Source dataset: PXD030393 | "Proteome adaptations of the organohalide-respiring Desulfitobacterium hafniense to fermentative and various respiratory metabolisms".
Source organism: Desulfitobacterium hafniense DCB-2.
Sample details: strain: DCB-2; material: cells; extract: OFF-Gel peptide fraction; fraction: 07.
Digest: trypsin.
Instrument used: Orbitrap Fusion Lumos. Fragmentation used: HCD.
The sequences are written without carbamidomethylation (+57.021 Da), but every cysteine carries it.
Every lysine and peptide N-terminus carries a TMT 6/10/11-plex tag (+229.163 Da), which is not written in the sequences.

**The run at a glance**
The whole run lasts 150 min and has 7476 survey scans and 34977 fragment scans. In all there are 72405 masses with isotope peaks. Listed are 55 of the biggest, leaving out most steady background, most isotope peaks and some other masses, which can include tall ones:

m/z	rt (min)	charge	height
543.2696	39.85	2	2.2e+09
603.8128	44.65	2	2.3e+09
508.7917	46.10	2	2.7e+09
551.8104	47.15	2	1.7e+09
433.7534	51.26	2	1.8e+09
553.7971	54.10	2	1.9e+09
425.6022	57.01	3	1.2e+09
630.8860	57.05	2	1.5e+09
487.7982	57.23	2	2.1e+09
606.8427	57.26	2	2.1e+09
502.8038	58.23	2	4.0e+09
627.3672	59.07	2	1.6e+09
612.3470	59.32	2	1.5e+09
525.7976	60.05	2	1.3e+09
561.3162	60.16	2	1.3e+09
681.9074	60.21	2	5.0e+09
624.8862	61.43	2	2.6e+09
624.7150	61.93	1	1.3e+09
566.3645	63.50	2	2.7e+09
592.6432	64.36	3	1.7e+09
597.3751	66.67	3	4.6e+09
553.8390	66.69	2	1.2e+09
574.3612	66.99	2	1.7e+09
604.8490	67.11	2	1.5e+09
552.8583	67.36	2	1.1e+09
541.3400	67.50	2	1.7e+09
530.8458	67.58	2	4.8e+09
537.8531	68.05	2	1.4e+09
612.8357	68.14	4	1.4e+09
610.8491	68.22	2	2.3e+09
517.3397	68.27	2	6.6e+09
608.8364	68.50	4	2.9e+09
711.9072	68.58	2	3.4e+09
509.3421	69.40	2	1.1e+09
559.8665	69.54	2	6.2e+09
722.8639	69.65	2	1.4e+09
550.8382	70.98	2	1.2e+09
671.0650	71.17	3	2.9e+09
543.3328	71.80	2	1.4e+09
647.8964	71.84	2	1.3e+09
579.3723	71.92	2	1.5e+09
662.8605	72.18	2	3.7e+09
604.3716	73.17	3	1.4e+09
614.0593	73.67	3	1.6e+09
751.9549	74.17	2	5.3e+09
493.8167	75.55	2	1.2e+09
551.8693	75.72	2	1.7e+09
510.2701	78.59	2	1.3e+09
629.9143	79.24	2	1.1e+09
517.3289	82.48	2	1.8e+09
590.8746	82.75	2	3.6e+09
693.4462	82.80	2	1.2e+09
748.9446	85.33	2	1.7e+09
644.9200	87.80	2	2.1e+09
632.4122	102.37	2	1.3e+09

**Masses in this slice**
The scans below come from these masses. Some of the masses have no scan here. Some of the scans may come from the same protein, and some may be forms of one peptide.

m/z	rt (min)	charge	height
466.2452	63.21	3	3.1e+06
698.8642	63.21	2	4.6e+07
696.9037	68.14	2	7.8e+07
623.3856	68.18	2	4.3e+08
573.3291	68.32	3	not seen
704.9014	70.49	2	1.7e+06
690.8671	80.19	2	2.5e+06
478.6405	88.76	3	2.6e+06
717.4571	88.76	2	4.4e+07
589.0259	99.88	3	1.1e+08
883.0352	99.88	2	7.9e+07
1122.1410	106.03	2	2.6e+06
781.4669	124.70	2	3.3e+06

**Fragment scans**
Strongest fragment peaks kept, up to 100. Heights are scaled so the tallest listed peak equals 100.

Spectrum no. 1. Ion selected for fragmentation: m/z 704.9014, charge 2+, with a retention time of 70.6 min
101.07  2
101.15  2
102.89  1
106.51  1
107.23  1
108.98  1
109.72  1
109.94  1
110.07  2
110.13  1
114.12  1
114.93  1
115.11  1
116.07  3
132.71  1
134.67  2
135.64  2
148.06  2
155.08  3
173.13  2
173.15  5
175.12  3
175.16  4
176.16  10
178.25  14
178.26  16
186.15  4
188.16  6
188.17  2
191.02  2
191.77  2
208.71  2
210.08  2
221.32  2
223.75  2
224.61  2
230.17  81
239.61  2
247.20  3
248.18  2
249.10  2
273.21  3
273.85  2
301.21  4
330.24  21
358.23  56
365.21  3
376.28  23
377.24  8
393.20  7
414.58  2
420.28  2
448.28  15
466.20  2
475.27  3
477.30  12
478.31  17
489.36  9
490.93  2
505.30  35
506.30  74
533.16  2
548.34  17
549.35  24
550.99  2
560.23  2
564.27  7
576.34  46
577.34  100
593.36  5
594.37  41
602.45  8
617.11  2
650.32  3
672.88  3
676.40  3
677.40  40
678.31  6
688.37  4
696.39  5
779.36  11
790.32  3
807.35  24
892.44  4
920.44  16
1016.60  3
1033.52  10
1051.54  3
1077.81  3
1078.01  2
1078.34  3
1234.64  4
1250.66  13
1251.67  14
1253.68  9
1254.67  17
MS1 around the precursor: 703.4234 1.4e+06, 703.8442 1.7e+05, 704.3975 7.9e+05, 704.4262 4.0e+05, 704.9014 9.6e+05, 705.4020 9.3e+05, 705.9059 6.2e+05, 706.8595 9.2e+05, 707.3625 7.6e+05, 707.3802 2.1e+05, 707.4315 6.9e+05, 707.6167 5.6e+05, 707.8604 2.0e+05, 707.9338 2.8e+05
Best candidate: M(diox)GNNELLK
Match probability: 0.40
Next best: something unlisted 0.60
Fragment annotation: tag ion = 230.17, b5 = 807.35, y1 = 376.28, b6 = 920.44, a5 = 779.36, b7 = 1033.52, y2 = 489.36, y3 = 602.45, b1 = 393.20, b3 = 564.27, b4 = 678.31, prec-NH3++ = 696.39, a6 = 892.44, a4 = 650.32, y7 = 1016.60, b5-NH3 = 790.32, a1 = 365.21

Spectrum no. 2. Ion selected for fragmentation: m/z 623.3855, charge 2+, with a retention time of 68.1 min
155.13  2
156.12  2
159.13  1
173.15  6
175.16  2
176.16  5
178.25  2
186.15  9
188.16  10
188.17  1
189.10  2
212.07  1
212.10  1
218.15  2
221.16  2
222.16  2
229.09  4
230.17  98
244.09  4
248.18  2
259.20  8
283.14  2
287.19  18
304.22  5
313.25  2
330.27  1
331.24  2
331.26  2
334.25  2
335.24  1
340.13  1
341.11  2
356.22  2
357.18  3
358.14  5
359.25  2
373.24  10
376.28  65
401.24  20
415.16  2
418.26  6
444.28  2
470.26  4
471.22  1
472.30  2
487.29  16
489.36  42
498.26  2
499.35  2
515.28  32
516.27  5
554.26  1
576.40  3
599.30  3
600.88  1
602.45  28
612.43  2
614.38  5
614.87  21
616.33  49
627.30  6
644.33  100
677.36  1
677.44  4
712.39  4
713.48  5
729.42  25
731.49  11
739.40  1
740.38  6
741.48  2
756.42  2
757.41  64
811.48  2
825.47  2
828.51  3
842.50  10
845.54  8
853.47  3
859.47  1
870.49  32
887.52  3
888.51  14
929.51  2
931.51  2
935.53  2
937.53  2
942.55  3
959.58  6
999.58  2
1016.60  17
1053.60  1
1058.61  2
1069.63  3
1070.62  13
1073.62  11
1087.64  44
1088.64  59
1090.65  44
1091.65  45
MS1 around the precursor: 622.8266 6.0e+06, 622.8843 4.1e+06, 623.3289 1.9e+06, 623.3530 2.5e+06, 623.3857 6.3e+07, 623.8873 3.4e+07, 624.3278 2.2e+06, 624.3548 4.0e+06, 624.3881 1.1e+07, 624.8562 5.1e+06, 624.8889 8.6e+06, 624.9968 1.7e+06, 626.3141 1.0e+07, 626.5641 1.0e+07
Best candidate: GNNELLK
Match probability: 0.99
Fragment annotation: b4 = 644.33, tag ion = 230.17, y1 = 376.28, b5 = 757.41, a4 = 616.33, y2 = 489.36, b6 = 870.49, b3 = 515.28, y3 = 602.45, a5 = 729.42, prec-NH3++ = 614.87, b2 = 401.24, b1 = 287.19, a3 = 487.29, y4 = 731.49, a6 = 842.50, a2 = 373.24, y5 = 845.54, a1 = 259.20, y6 = 959.58, b4-NH3 = 627.30, b5-NH3 = 740.38, internal NNE = 358.14, prec-H2O++ = 614.38, y4-H2O = 713.48, internal NE = 244.09, internal NN = 229.09, b6-NH3 = 853.47, y5-NH3 = 828.51, internal NEL = 357.18, y6-NH3 = 942.55, b3-NH3 = 498.26, y1-NH3 = 359.25, internal NNE-H2O = 340.13, internal NNEL = 471.22, b5-H2O = 739.40

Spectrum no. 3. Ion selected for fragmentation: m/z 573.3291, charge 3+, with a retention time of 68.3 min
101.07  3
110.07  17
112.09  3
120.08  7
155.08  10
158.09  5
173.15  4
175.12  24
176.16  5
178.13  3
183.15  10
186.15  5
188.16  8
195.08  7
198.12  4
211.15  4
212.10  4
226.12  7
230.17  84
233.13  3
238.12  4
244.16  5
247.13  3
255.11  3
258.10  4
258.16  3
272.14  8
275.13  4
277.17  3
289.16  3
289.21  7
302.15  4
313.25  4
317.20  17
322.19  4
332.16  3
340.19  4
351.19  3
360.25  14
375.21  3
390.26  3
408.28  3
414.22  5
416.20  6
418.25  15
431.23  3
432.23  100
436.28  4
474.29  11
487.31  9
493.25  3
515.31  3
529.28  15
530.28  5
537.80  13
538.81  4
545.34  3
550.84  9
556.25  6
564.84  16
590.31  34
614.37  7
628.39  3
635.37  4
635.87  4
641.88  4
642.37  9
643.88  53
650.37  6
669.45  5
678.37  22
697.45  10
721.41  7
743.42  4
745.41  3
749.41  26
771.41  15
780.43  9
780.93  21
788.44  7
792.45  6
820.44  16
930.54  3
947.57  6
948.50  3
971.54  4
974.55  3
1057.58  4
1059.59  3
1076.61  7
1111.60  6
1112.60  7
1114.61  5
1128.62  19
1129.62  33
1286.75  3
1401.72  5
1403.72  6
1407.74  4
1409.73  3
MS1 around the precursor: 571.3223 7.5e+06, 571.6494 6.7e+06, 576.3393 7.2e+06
Best candidate: SDPIEKPGFNR
Match probability: 0.99
Fragment annotation: b2 = 432.23, tag ion = 230.17, y9++ = 643.88, y5 = 590.31, y1 = 175.12, b1 = 317.20, b6++ = 564.84, b3 = 529.28, b5 = 771.41, y6++ = 474.29, internal PIEK = 697.45, b4 = 642.37, y2-NH3 = 272.14, a1 = 289.21, y7 = 1076.61, a4 = 614.37, imm F = 120.08, y6 = 947.57, internal PGFN = 416.20, y1-NH3 = 158.09, b2-H2O = 414.22, a5 = 743.42, internal PGF = 302.15, internal PIE = 340.19, y9-NH3++ isotope = 635.87, b8++ = 641.88, y7++ = 538.81, y9-NH3++ = 635.37, y7-NH3 = 1059.59, y9 = 1286.75, y4 = 493.25, y2 = 289.16, y6-NH3 = 930.54, y4++ = 247.13, imm R-NH3 = 112.09

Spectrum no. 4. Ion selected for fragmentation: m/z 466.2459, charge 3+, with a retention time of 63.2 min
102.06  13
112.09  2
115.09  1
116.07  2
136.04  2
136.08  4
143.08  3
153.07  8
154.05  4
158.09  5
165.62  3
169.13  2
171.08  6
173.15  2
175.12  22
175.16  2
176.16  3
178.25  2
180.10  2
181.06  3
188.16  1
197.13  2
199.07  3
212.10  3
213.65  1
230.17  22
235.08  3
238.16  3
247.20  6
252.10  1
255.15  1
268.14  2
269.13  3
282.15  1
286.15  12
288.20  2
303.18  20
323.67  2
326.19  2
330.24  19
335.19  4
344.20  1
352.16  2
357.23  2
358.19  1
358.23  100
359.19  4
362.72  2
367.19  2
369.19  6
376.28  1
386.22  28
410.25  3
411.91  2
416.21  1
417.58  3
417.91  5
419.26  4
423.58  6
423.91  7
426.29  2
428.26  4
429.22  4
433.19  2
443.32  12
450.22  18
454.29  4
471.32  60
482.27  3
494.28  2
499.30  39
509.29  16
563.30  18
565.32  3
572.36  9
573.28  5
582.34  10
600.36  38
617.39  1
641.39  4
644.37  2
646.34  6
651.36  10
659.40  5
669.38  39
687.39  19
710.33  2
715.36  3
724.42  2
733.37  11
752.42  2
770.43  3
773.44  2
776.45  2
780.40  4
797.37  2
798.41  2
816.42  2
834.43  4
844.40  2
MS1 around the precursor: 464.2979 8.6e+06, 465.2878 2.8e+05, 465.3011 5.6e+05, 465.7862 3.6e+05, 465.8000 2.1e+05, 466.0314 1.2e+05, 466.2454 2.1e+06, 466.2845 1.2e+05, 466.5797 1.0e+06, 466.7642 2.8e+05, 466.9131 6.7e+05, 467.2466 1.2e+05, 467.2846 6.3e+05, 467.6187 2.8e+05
Best candidate: QLESM(ox)LM(ox)QR
Match probability: 0.99
Fragment annotation: b1 = 358.23, b2 = 471.32, y4-CH4SO = 499.30, b4-H2O = 669.38, b3 = 600.36, y3-CH4SO = 386.22, tag ion = 230.17, y1 = 175.12, y2 = 303.18, b4 = 687.39, a1 = 330.24, y4 = 563.30, y3 = 450.22, imm E = 102.06, a2 = 443.32, y2-NH3 = 286.15, y6-CH4SO = 733.37, a3 = 572.36, y5-CH4SO = 646.34, a4 = 659.40, y1-NH3 = 158.09, b2-NH3 = 454.29, b5 = 834.43, internal SM(ox) = 235.08, b5-CH4SO = 770.43, y3-NH3 = 433.19, b5-H2O = 816.42, y6 = 797.37, imm R-NH3 = 112.09, y5 = 710.33, y4++ = 282.15

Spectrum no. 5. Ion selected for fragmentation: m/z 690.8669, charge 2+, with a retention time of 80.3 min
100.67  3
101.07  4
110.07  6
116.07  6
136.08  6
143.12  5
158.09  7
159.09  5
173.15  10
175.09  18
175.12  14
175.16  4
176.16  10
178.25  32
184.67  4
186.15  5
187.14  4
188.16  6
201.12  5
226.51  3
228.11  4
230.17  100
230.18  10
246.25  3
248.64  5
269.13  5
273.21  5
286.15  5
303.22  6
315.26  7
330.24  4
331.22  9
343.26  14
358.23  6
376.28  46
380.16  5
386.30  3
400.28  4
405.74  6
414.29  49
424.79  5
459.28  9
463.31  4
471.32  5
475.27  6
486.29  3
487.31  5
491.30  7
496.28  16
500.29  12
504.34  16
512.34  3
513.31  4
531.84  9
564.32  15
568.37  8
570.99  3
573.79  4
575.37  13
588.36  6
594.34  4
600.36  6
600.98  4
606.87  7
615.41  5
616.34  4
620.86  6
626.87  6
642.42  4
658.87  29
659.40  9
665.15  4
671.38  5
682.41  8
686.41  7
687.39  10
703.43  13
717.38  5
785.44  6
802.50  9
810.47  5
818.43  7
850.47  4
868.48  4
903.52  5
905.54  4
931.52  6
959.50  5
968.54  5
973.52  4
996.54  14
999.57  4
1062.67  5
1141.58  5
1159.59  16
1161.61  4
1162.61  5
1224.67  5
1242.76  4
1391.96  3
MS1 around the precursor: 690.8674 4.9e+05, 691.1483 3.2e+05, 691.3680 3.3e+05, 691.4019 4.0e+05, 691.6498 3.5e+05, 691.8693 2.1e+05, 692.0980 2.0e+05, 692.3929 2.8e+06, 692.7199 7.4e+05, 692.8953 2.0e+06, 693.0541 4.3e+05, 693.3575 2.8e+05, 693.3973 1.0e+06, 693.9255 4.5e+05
Compared with scan 4, the neutral mass is about 16.00 Da lighter. Recurring here: that scan's b1, b2, b3, b4 and y1. Moved by the same mass: that scan's b5 to 818.43.
Best candidate: QLESMLM(ox)QR
Match probability: 0.90
Fragment annotation: tag ion = 230.17, prec-CH4SO++ = 658.87, y1 = 175.12, b4 = 687.39, a4 = 659.40, b5 = 818.43, y1-NH3 = 158.09, b3 = 600.36, b1 = 358.23, b6 = 931.52, y2-NH3 = 286.15, y8-CH4SO = 959.50, b2 = 471.32, y6-CH4SO = 717.38, a6 = 903.52, imm Q = 101.07, a1 = 330.24

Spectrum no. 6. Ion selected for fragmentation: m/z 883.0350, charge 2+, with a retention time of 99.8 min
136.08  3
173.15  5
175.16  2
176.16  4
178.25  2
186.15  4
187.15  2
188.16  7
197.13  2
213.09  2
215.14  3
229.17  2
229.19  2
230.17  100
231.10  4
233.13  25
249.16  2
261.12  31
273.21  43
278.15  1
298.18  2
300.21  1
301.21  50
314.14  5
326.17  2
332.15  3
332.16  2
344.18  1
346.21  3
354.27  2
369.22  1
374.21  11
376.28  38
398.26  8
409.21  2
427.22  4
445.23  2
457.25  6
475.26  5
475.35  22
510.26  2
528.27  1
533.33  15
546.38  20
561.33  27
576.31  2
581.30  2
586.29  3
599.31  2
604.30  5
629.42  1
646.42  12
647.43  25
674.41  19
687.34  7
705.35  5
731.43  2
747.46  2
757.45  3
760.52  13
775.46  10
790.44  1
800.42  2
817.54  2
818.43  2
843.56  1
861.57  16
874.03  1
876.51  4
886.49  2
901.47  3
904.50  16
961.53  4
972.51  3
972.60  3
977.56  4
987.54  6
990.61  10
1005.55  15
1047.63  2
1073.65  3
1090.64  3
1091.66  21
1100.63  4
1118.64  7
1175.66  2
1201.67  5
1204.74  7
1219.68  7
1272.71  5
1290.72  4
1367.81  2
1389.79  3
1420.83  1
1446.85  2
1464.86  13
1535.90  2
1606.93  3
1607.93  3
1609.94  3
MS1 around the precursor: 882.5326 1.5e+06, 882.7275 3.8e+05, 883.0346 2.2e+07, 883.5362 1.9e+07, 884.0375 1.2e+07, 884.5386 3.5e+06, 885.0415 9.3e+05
Best candidate: APYITETLTAVK
Match probability: 0.99
Fragment annotation: tag ion = 230.17, b1 = 301.21, a1 = 273.21, y1 = 376.28, internal PY = 261.12, b3 = 561.33, y4 = 647.43, internal PY-CO = 233.13, y2 = 475.35, y8 = 1091.66, y3 = 546.38, b4 = 674.41, b6 = 904.50, y6 = 861.57, b7 = 1005.55, a3 = 533.33, y5 = 760.52, y11 = 1464.86, a4 = 646.42, internal PYI = 374.21, b5 = 775.46, y7 = 990.61, b2 = 398.26, y9 = 1204.74, b8 = 1118.64, b9 = 1219.68, b7-H2O = 987.54, internal PYIT = 475.26, b9-H2O = 1201.67, internal PYITE = 604.30, b10-H2O = 1272.71, internal TET-H2O = 314.14, internal PYITET = 705.35, b8-H2O = 1100.63, b10 = 1290.72, internal TE = 231.10, a6 = 876.51, a7 = 977.56, imm Y = 136.08, internal TET = 332.15, internal IT = 215.14, y8-H2O = 1073.65, b11 = 1389.79, a8 = 1090.64, y7-H2O = 972.60, b5-H2O = 757.45, y10 = 1367.81, internal ITE-H2O = 326.17, b6-H2O = 886.49, y11-H2O = 1446.85, internal ITET = 445.23, internal IT-H2O = 197.13, a5 = 747.46, internal TE-H2O = 213.09, internal IT-CO = 187.15, prec-H2O++ = 874.03, y4-H2O = 629.42, internal ITE = 344.18, y6-H2O = 843.56

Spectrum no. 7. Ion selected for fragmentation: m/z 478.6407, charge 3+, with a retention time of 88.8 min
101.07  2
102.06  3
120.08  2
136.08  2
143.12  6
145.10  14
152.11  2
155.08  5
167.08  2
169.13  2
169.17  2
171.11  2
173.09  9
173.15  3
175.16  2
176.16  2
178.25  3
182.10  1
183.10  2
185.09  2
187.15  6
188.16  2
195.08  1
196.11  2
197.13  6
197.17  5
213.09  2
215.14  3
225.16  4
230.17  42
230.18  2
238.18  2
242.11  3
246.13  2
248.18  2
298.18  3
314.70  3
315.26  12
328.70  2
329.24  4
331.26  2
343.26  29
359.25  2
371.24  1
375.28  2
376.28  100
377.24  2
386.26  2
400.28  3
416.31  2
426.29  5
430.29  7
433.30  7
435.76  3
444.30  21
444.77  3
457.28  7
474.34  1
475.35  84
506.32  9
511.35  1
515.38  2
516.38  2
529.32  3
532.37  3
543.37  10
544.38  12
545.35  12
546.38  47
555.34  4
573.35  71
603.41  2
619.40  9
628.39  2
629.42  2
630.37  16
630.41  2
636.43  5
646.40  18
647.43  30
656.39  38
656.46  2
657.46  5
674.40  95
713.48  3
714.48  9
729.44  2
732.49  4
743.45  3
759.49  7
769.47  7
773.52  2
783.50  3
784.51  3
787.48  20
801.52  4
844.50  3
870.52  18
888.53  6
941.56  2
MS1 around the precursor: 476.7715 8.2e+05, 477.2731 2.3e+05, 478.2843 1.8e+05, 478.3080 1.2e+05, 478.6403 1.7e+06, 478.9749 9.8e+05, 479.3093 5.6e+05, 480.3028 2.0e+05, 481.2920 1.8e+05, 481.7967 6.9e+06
Compared with scan 6, this peptide measures about 331.16 Da lighter. The peaks in common include scan 6's y1, y2, y3 and y4. Moved by the same mass: that scan's b4 to 343.26 (b1 here), b5 to 444.30 (b2 here), b6 to 573.35 (b3 here), b7 to 674.40 (b4 here), b8 to 787.48 (b5 here).
Best candidate: ITETLTAVK
Match probability: 0.99
Fragment annotation: y1 = 376.28, b4 = 674.40, y2 = 475.35, b3 = 573.35, y3 = 546.38, tag ion = 230.17, b4-H2O = 656.39, y4 = 647.43, b1 = 343.26, b2 = 444.30, b5 = 787.48, b6-H2O = 870.52, a4 = 646.40, internal TA-CO = 145.10, a1 = 315.26, a3 = 545.35, internal TA = 173.09, a5 = 759.49, b5-H2O = 769.47, internal AV-CO = 143.12, internal TL-CO = 187.15, internal TL-H2O = 197.13, b6 = 888.53, b2-H2O = 426.29, internal TA-H2O = 155.08, b3-H2O = 555.34, imm E = 102.06, internal TL = 215.14, b7-H2O = 941.56, y4-NH3 = 630.41, y1-NH3 = 359.25, y4-H2O = 629.42, y2++ = 238.18, internal AV = 171.11, a2 = 416.31

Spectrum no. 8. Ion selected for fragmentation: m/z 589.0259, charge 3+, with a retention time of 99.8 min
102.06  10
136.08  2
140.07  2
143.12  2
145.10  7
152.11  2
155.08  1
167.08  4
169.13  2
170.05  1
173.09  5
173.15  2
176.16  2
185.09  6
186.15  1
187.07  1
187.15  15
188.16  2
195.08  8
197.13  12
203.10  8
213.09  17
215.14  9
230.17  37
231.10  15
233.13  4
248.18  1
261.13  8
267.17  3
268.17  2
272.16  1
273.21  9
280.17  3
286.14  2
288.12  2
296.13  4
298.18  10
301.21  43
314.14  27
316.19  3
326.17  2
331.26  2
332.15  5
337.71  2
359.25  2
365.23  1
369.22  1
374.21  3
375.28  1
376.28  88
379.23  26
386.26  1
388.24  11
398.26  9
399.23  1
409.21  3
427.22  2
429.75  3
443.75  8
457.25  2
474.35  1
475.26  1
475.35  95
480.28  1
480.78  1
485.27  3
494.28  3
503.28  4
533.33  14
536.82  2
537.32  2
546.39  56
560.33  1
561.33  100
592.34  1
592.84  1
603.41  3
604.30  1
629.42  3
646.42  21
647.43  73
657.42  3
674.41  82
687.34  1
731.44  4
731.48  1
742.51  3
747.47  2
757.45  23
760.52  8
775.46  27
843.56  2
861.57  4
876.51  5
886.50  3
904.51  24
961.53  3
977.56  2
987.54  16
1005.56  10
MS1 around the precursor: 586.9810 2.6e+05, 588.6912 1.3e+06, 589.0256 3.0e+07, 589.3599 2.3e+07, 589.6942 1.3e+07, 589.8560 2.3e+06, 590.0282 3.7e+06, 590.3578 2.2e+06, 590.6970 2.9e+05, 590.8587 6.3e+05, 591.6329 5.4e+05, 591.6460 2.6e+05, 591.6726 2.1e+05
Same neutral mass as scan 6, in a different charge state and at about the same time. Shared peaks include that scan's b6, b7, y1, y2, y3, y4, y5 and y6.
Best candidate: APYITETLTAVK
Match probability: 0.99
Fragment annotation: b3 = 561.33, y2 = 475.35, y1 = 376.28, b4 = 674.41, y4 = 647.43, y3 = 546.39, b1 = 301.21, tag ion = 230.17, internal TET-H2O = 314.14, b5 = 775.46, b6 = 904.51, b5-H2O = 757.45, a4 = 646.42, internal TE-H2O = 213.09, b7-H2O = 987.54, internal TE = 231.10, internal IT-CO = 187.15, a3 = 533.33, internal IT-H2O = 197.13, imm E = 102.06, b7 = 1005.56, internal TLT-H2O = 298.18, a1 = 273.21, internal IT = 215.14, b2 = 398.26, internal TE-CO = 203.10, y5 = 760.52, internal PY = 261.13, internal TA-CO = 145.10, internal TA = 173.09, internal TET = 332.15, a6 = 876.51, internal PY-CO = 233.13, y6 = 861.57, y4-H2O = 629.42, y5-H2O = 742.51, internal PYI = 374.21, internal TLT = 316.19, b6-H2O = 886.50, a7 = 977.56, y6-H2O = 843.56, a5 = 747.47, imm Y = 136.08, y1-NH3 = 359.25, internal PYIT = 475.26, internal TA-H2O = 155.08, internal PYITE = 604.30, internal TAV = 272.16

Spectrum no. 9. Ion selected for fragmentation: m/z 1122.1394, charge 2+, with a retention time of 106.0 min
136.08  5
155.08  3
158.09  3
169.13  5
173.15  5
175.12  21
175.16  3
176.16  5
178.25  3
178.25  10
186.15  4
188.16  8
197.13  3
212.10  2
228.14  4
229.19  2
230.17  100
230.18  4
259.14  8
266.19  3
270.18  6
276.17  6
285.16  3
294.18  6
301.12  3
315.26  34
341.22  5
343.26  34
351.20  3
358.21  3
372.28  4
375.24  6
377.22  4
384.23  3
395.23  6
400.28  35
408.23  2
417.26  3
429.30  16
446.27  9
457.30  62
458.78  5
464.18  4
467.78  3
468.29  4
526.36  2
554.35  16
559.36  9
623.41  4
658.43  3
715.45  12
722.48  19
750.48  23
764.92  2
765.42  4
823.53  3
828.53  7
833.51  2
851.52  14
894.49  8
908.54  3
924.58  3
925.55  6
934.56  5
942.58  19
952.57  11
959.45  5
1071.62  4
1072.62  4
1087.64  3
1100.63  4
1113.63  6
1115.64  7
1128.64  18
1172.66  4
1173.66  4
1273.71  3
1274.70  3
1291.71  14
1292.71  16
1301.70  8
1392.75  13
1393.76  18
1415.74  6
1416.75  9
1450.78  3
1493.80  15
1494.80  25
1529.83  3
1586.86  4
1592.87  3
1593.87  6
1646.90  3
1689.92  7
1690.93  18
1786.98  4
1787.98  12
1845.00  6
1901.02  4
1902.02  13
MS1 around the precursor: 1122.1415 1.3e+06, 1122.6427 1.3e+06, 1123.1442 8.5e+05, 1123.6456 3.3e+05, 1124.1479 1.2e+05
Best candidate: LGGPPVTTYGENIGVLAVTR
Match probability: 0.99
Fragment annotation: tag ion = 230.17, b3 = 457.30, b2 = 400.28, a1 = 315.26, b1 = 343.26, y14 isotope = 1494.80, b6 = 750.48, y1 = 175.12, a6 = 722.48, y9 = 942.58, y11 = 1128.64, y13 isotope = 1393.76, a3 = 429.30, y12 isotope = 1292.71, b4 = 554.35, y14 = 1493.80, y12 = 1291.71, b7 = 851.52, y13 = 1392.75, y7 = 715.45, b8 = 952.57, y4 = 446.27, y5 = 559.36, b12 isotope = 1416.75, y2-NH3 = 259.14, b11 = 1301.70, y8 = 828.53, b9 = 1115.64, y16 = 1689.92, y2 = 276.17, internal PPV = 294.18, b12 = 1415.74, internal IGV = 270.18, prec-NH3++ = 1113.63, y3 = 375.24, internal PPVT = 395.23, y9-NH3 = 925.55, b8-H2O = 934.56, imm Y = 136.08, internal PV-CO = 169.13, internal GVLA = 341.22, y10 isotope = 1072.62, a2 = 372.28, b10 isotope = 1173.66, y10 = 1071.62, b10 = 1172.66, y17 = 1786.98, internal YGEN = 464.18, y19 = 1901.02, internal NI = 228.14, internal PV = 197.13, y3-NH3 = 358.21, y12-H2O isotope = 1274.70, internal GPPV = 351.20, y1-NH3 = 158.09, a8 = 924.58, a7 = 823.53, internal NIGV = 384.23, y12-H2O = 1273.71, a9 = 1087.64, internal NIG = 285.16, y15 = 1592.87, y6 = 658.43, internal GEN = 301.12, internal GP = 155.08, b7-H2O = 833.51, internal GGP = 212.10, a4 = 526.36

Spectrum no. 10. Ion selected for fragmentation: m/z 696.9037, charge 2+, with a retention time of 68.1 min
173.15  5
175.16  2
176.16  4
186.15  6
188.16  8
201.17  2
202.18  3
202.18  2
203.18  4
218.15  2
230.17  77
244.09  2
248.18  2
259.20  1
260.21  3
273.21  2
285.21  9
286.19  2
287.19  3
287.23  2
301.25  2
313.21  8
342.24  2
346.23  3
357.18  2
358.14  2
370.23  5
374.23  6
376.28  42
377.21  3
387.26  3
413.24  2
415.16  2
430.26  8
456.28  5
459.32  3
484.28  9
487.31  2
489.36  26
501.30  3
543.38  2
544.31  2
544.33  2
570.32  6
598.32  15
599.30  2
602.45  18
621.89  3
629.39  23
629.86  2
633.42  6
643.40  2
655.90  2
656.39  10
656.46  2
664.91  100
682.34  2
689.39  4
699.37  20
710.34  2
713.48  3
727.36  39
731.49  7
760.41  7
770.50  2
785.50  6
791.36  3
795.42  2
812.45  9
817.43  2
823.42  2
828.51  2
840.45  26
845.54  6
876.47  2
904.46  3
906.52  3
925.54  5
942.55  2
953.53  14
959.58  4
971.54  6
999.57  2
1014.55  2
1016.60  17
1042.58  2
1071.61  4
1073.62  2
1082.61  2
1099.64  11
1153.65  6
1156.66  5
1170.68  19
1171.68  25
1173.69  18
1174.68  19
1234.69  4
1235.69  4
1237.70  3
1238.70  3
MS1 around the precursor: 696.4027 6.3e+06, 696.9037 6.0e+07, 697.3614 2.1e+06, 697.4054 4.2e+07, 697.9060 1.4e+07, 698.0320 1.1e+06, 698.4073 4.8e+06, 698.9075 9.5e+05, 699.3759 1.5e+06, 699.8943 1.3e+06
Compared with scan 2, the neutral mass is about 147.04 Da heavier. Shared peaks include that scan's y1, y2, y3, y4, y5 and y6. Moved by the same mass: that scan's b4 to 791.36 (b5 here).
Best candidate: M(ox)GNNELLK
Match probability: 0.99
Fragment annotation: prec-CH4SO++ = 664.91, tag ion = 230.17, y1 = 376.28, b5-CH4SO = 727.36, y2 = 489.36, b6-CH4SO = 840.45, y3 = 602.45, y7 = 1016.60, b4-CH4SO = 598.32, b7-CH4SO = 953.53, b3-CH4SO = 484.28, y4 = 731.49, y5 = 845.54, b2-CH4SO = 370.23, y6 = 959.58, y4-H2O = 713.48, b5 = 791.36, b1 = 377.21, y5-NH3 = 828.51, y7-NH3 = 999.57, y6-NH3 = 942.55

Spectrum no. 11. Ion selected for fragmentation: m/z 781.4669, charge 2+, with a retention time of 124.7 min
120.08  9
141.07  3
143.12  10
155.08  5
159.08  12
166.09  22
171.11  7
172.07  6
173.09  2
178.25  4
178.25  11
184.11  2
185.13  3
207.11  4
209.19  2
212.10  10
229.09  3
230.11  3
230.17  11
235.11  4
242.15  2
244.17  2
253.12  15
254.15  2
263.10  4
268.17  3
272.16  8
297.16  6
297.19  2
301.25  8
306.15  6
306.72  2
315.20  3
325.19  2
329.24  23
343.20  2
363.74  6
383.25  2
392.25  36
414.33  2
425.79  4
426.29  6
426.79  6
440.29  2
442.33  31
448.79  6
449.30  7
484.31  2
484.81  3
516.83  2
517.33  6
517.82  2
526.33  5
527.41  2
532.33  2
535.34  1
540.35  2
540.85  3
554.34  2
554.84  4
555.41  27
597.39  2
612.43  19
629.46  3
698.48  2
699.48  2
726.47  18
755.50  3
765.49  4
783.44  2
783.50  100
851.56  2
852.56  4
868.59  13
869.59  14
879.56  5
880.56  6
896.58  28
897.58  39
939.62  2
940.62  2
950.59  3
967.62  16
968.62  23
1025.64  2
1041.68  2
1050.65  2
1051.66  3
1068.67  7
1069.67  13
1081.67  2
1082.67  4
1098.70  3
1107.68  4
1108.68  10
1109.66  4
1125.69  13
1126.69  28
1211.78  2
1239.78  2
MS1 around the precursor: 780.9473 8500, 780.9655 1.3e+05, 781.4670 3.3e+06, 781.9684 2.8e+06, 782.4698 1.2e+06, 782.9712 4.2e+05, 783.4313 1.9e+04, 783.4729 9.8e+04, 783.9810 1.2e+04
Best candidate: VLLGNGLATGIASF
Match probability: 0.99
Fragment annotation: b6 = 783.50, b2 = 442.33, b7 = 896.58, b3 = 555.41, b1 = 329.24, y1 = 166.09, b4 = 612.43, b5 = 726.47, b8 = 967.62, y2 = 253.12, a7 isotope = 869.59, b10 = 1125.69, a7 = 868.59, internal TG = 159.08, tag ion = 230.17, internal LG-CO = 143.12, internal ATG-H2O = 212.10, imm F = 120.08, a1 = 301.25, internal TGI = 272.16, internal LG = 171.11, b9 = 1068.67, internal GN = 172.07, y3-H2O = 306.15, b7-NH3 = 879.56, internal AT-H2O = 155.08, b10-H2O = 1107.68, b6-H2O = 765.49, y2-H2O = 235.11, a6 = 755.50, internal GNG = 229.09, b8-NH3 = 950.59, internal TG-H2O = 141.07, internal LA = 185.13, internal ATG = 230.11, a3 = 527.41, b9-H2O = 1050.65, a5 = 698.48, internal GLA = 242.15, internal GLAT = 343.20, internal AT = 173.09, a8 = 939.62, a2 = 414.33, internal TGI-H2O = 254.15

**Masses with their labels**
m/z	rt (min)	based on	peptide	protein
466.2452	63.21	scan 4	QLESM(ox)LM(ox)QR	secY
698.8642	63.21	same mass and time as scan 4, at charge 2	QLESM(ox)LM(ox)QR	secY
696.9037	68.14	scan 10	M(ox)GNNELLK	nuoC
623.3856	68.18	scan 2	GNNELLK	nuoC
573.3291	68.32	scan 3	SDPIEKPGFNR	Uracil-xanthine permease (B8FS84)
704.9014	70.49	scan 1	M(diox)GNNELLK (only a guess)	nuoC, if the peptide is right
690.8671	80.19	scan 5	QLESMLM(ox)QR	secY
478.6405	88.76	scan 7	ITETLTAVK	nuoC
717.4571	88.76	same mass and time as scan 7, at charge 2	ITETLTAVK	nuoC
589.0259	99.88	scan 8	APYITETLTAVK	nuoC
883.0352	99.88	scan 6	APYITETLTAVK	nuoC
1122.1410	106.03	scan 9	LGGPPVTTYGENIGVLAVTR	Uracil-xanthine permease (B8FS84)
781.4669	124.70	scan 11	VLLGNGLATGIASF	Uracil-xanthine permease (B8FS84)

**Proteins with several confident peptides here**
- Scans 2, 6, 7, 8 and 10: 4 peptides of NADH-quinone oxidoreductase subunit C (nuoC, B8FRK5). These scans cover residues 1-8 and 35-46 of its 163 residues. Scan 1 may belong here too.
- Scans 3, 9 and 11: 3 peptides of Uracil-xanthine permease (Dhaf_3856, B8FS84). These scans cover residues 256-300 of its 414 residues.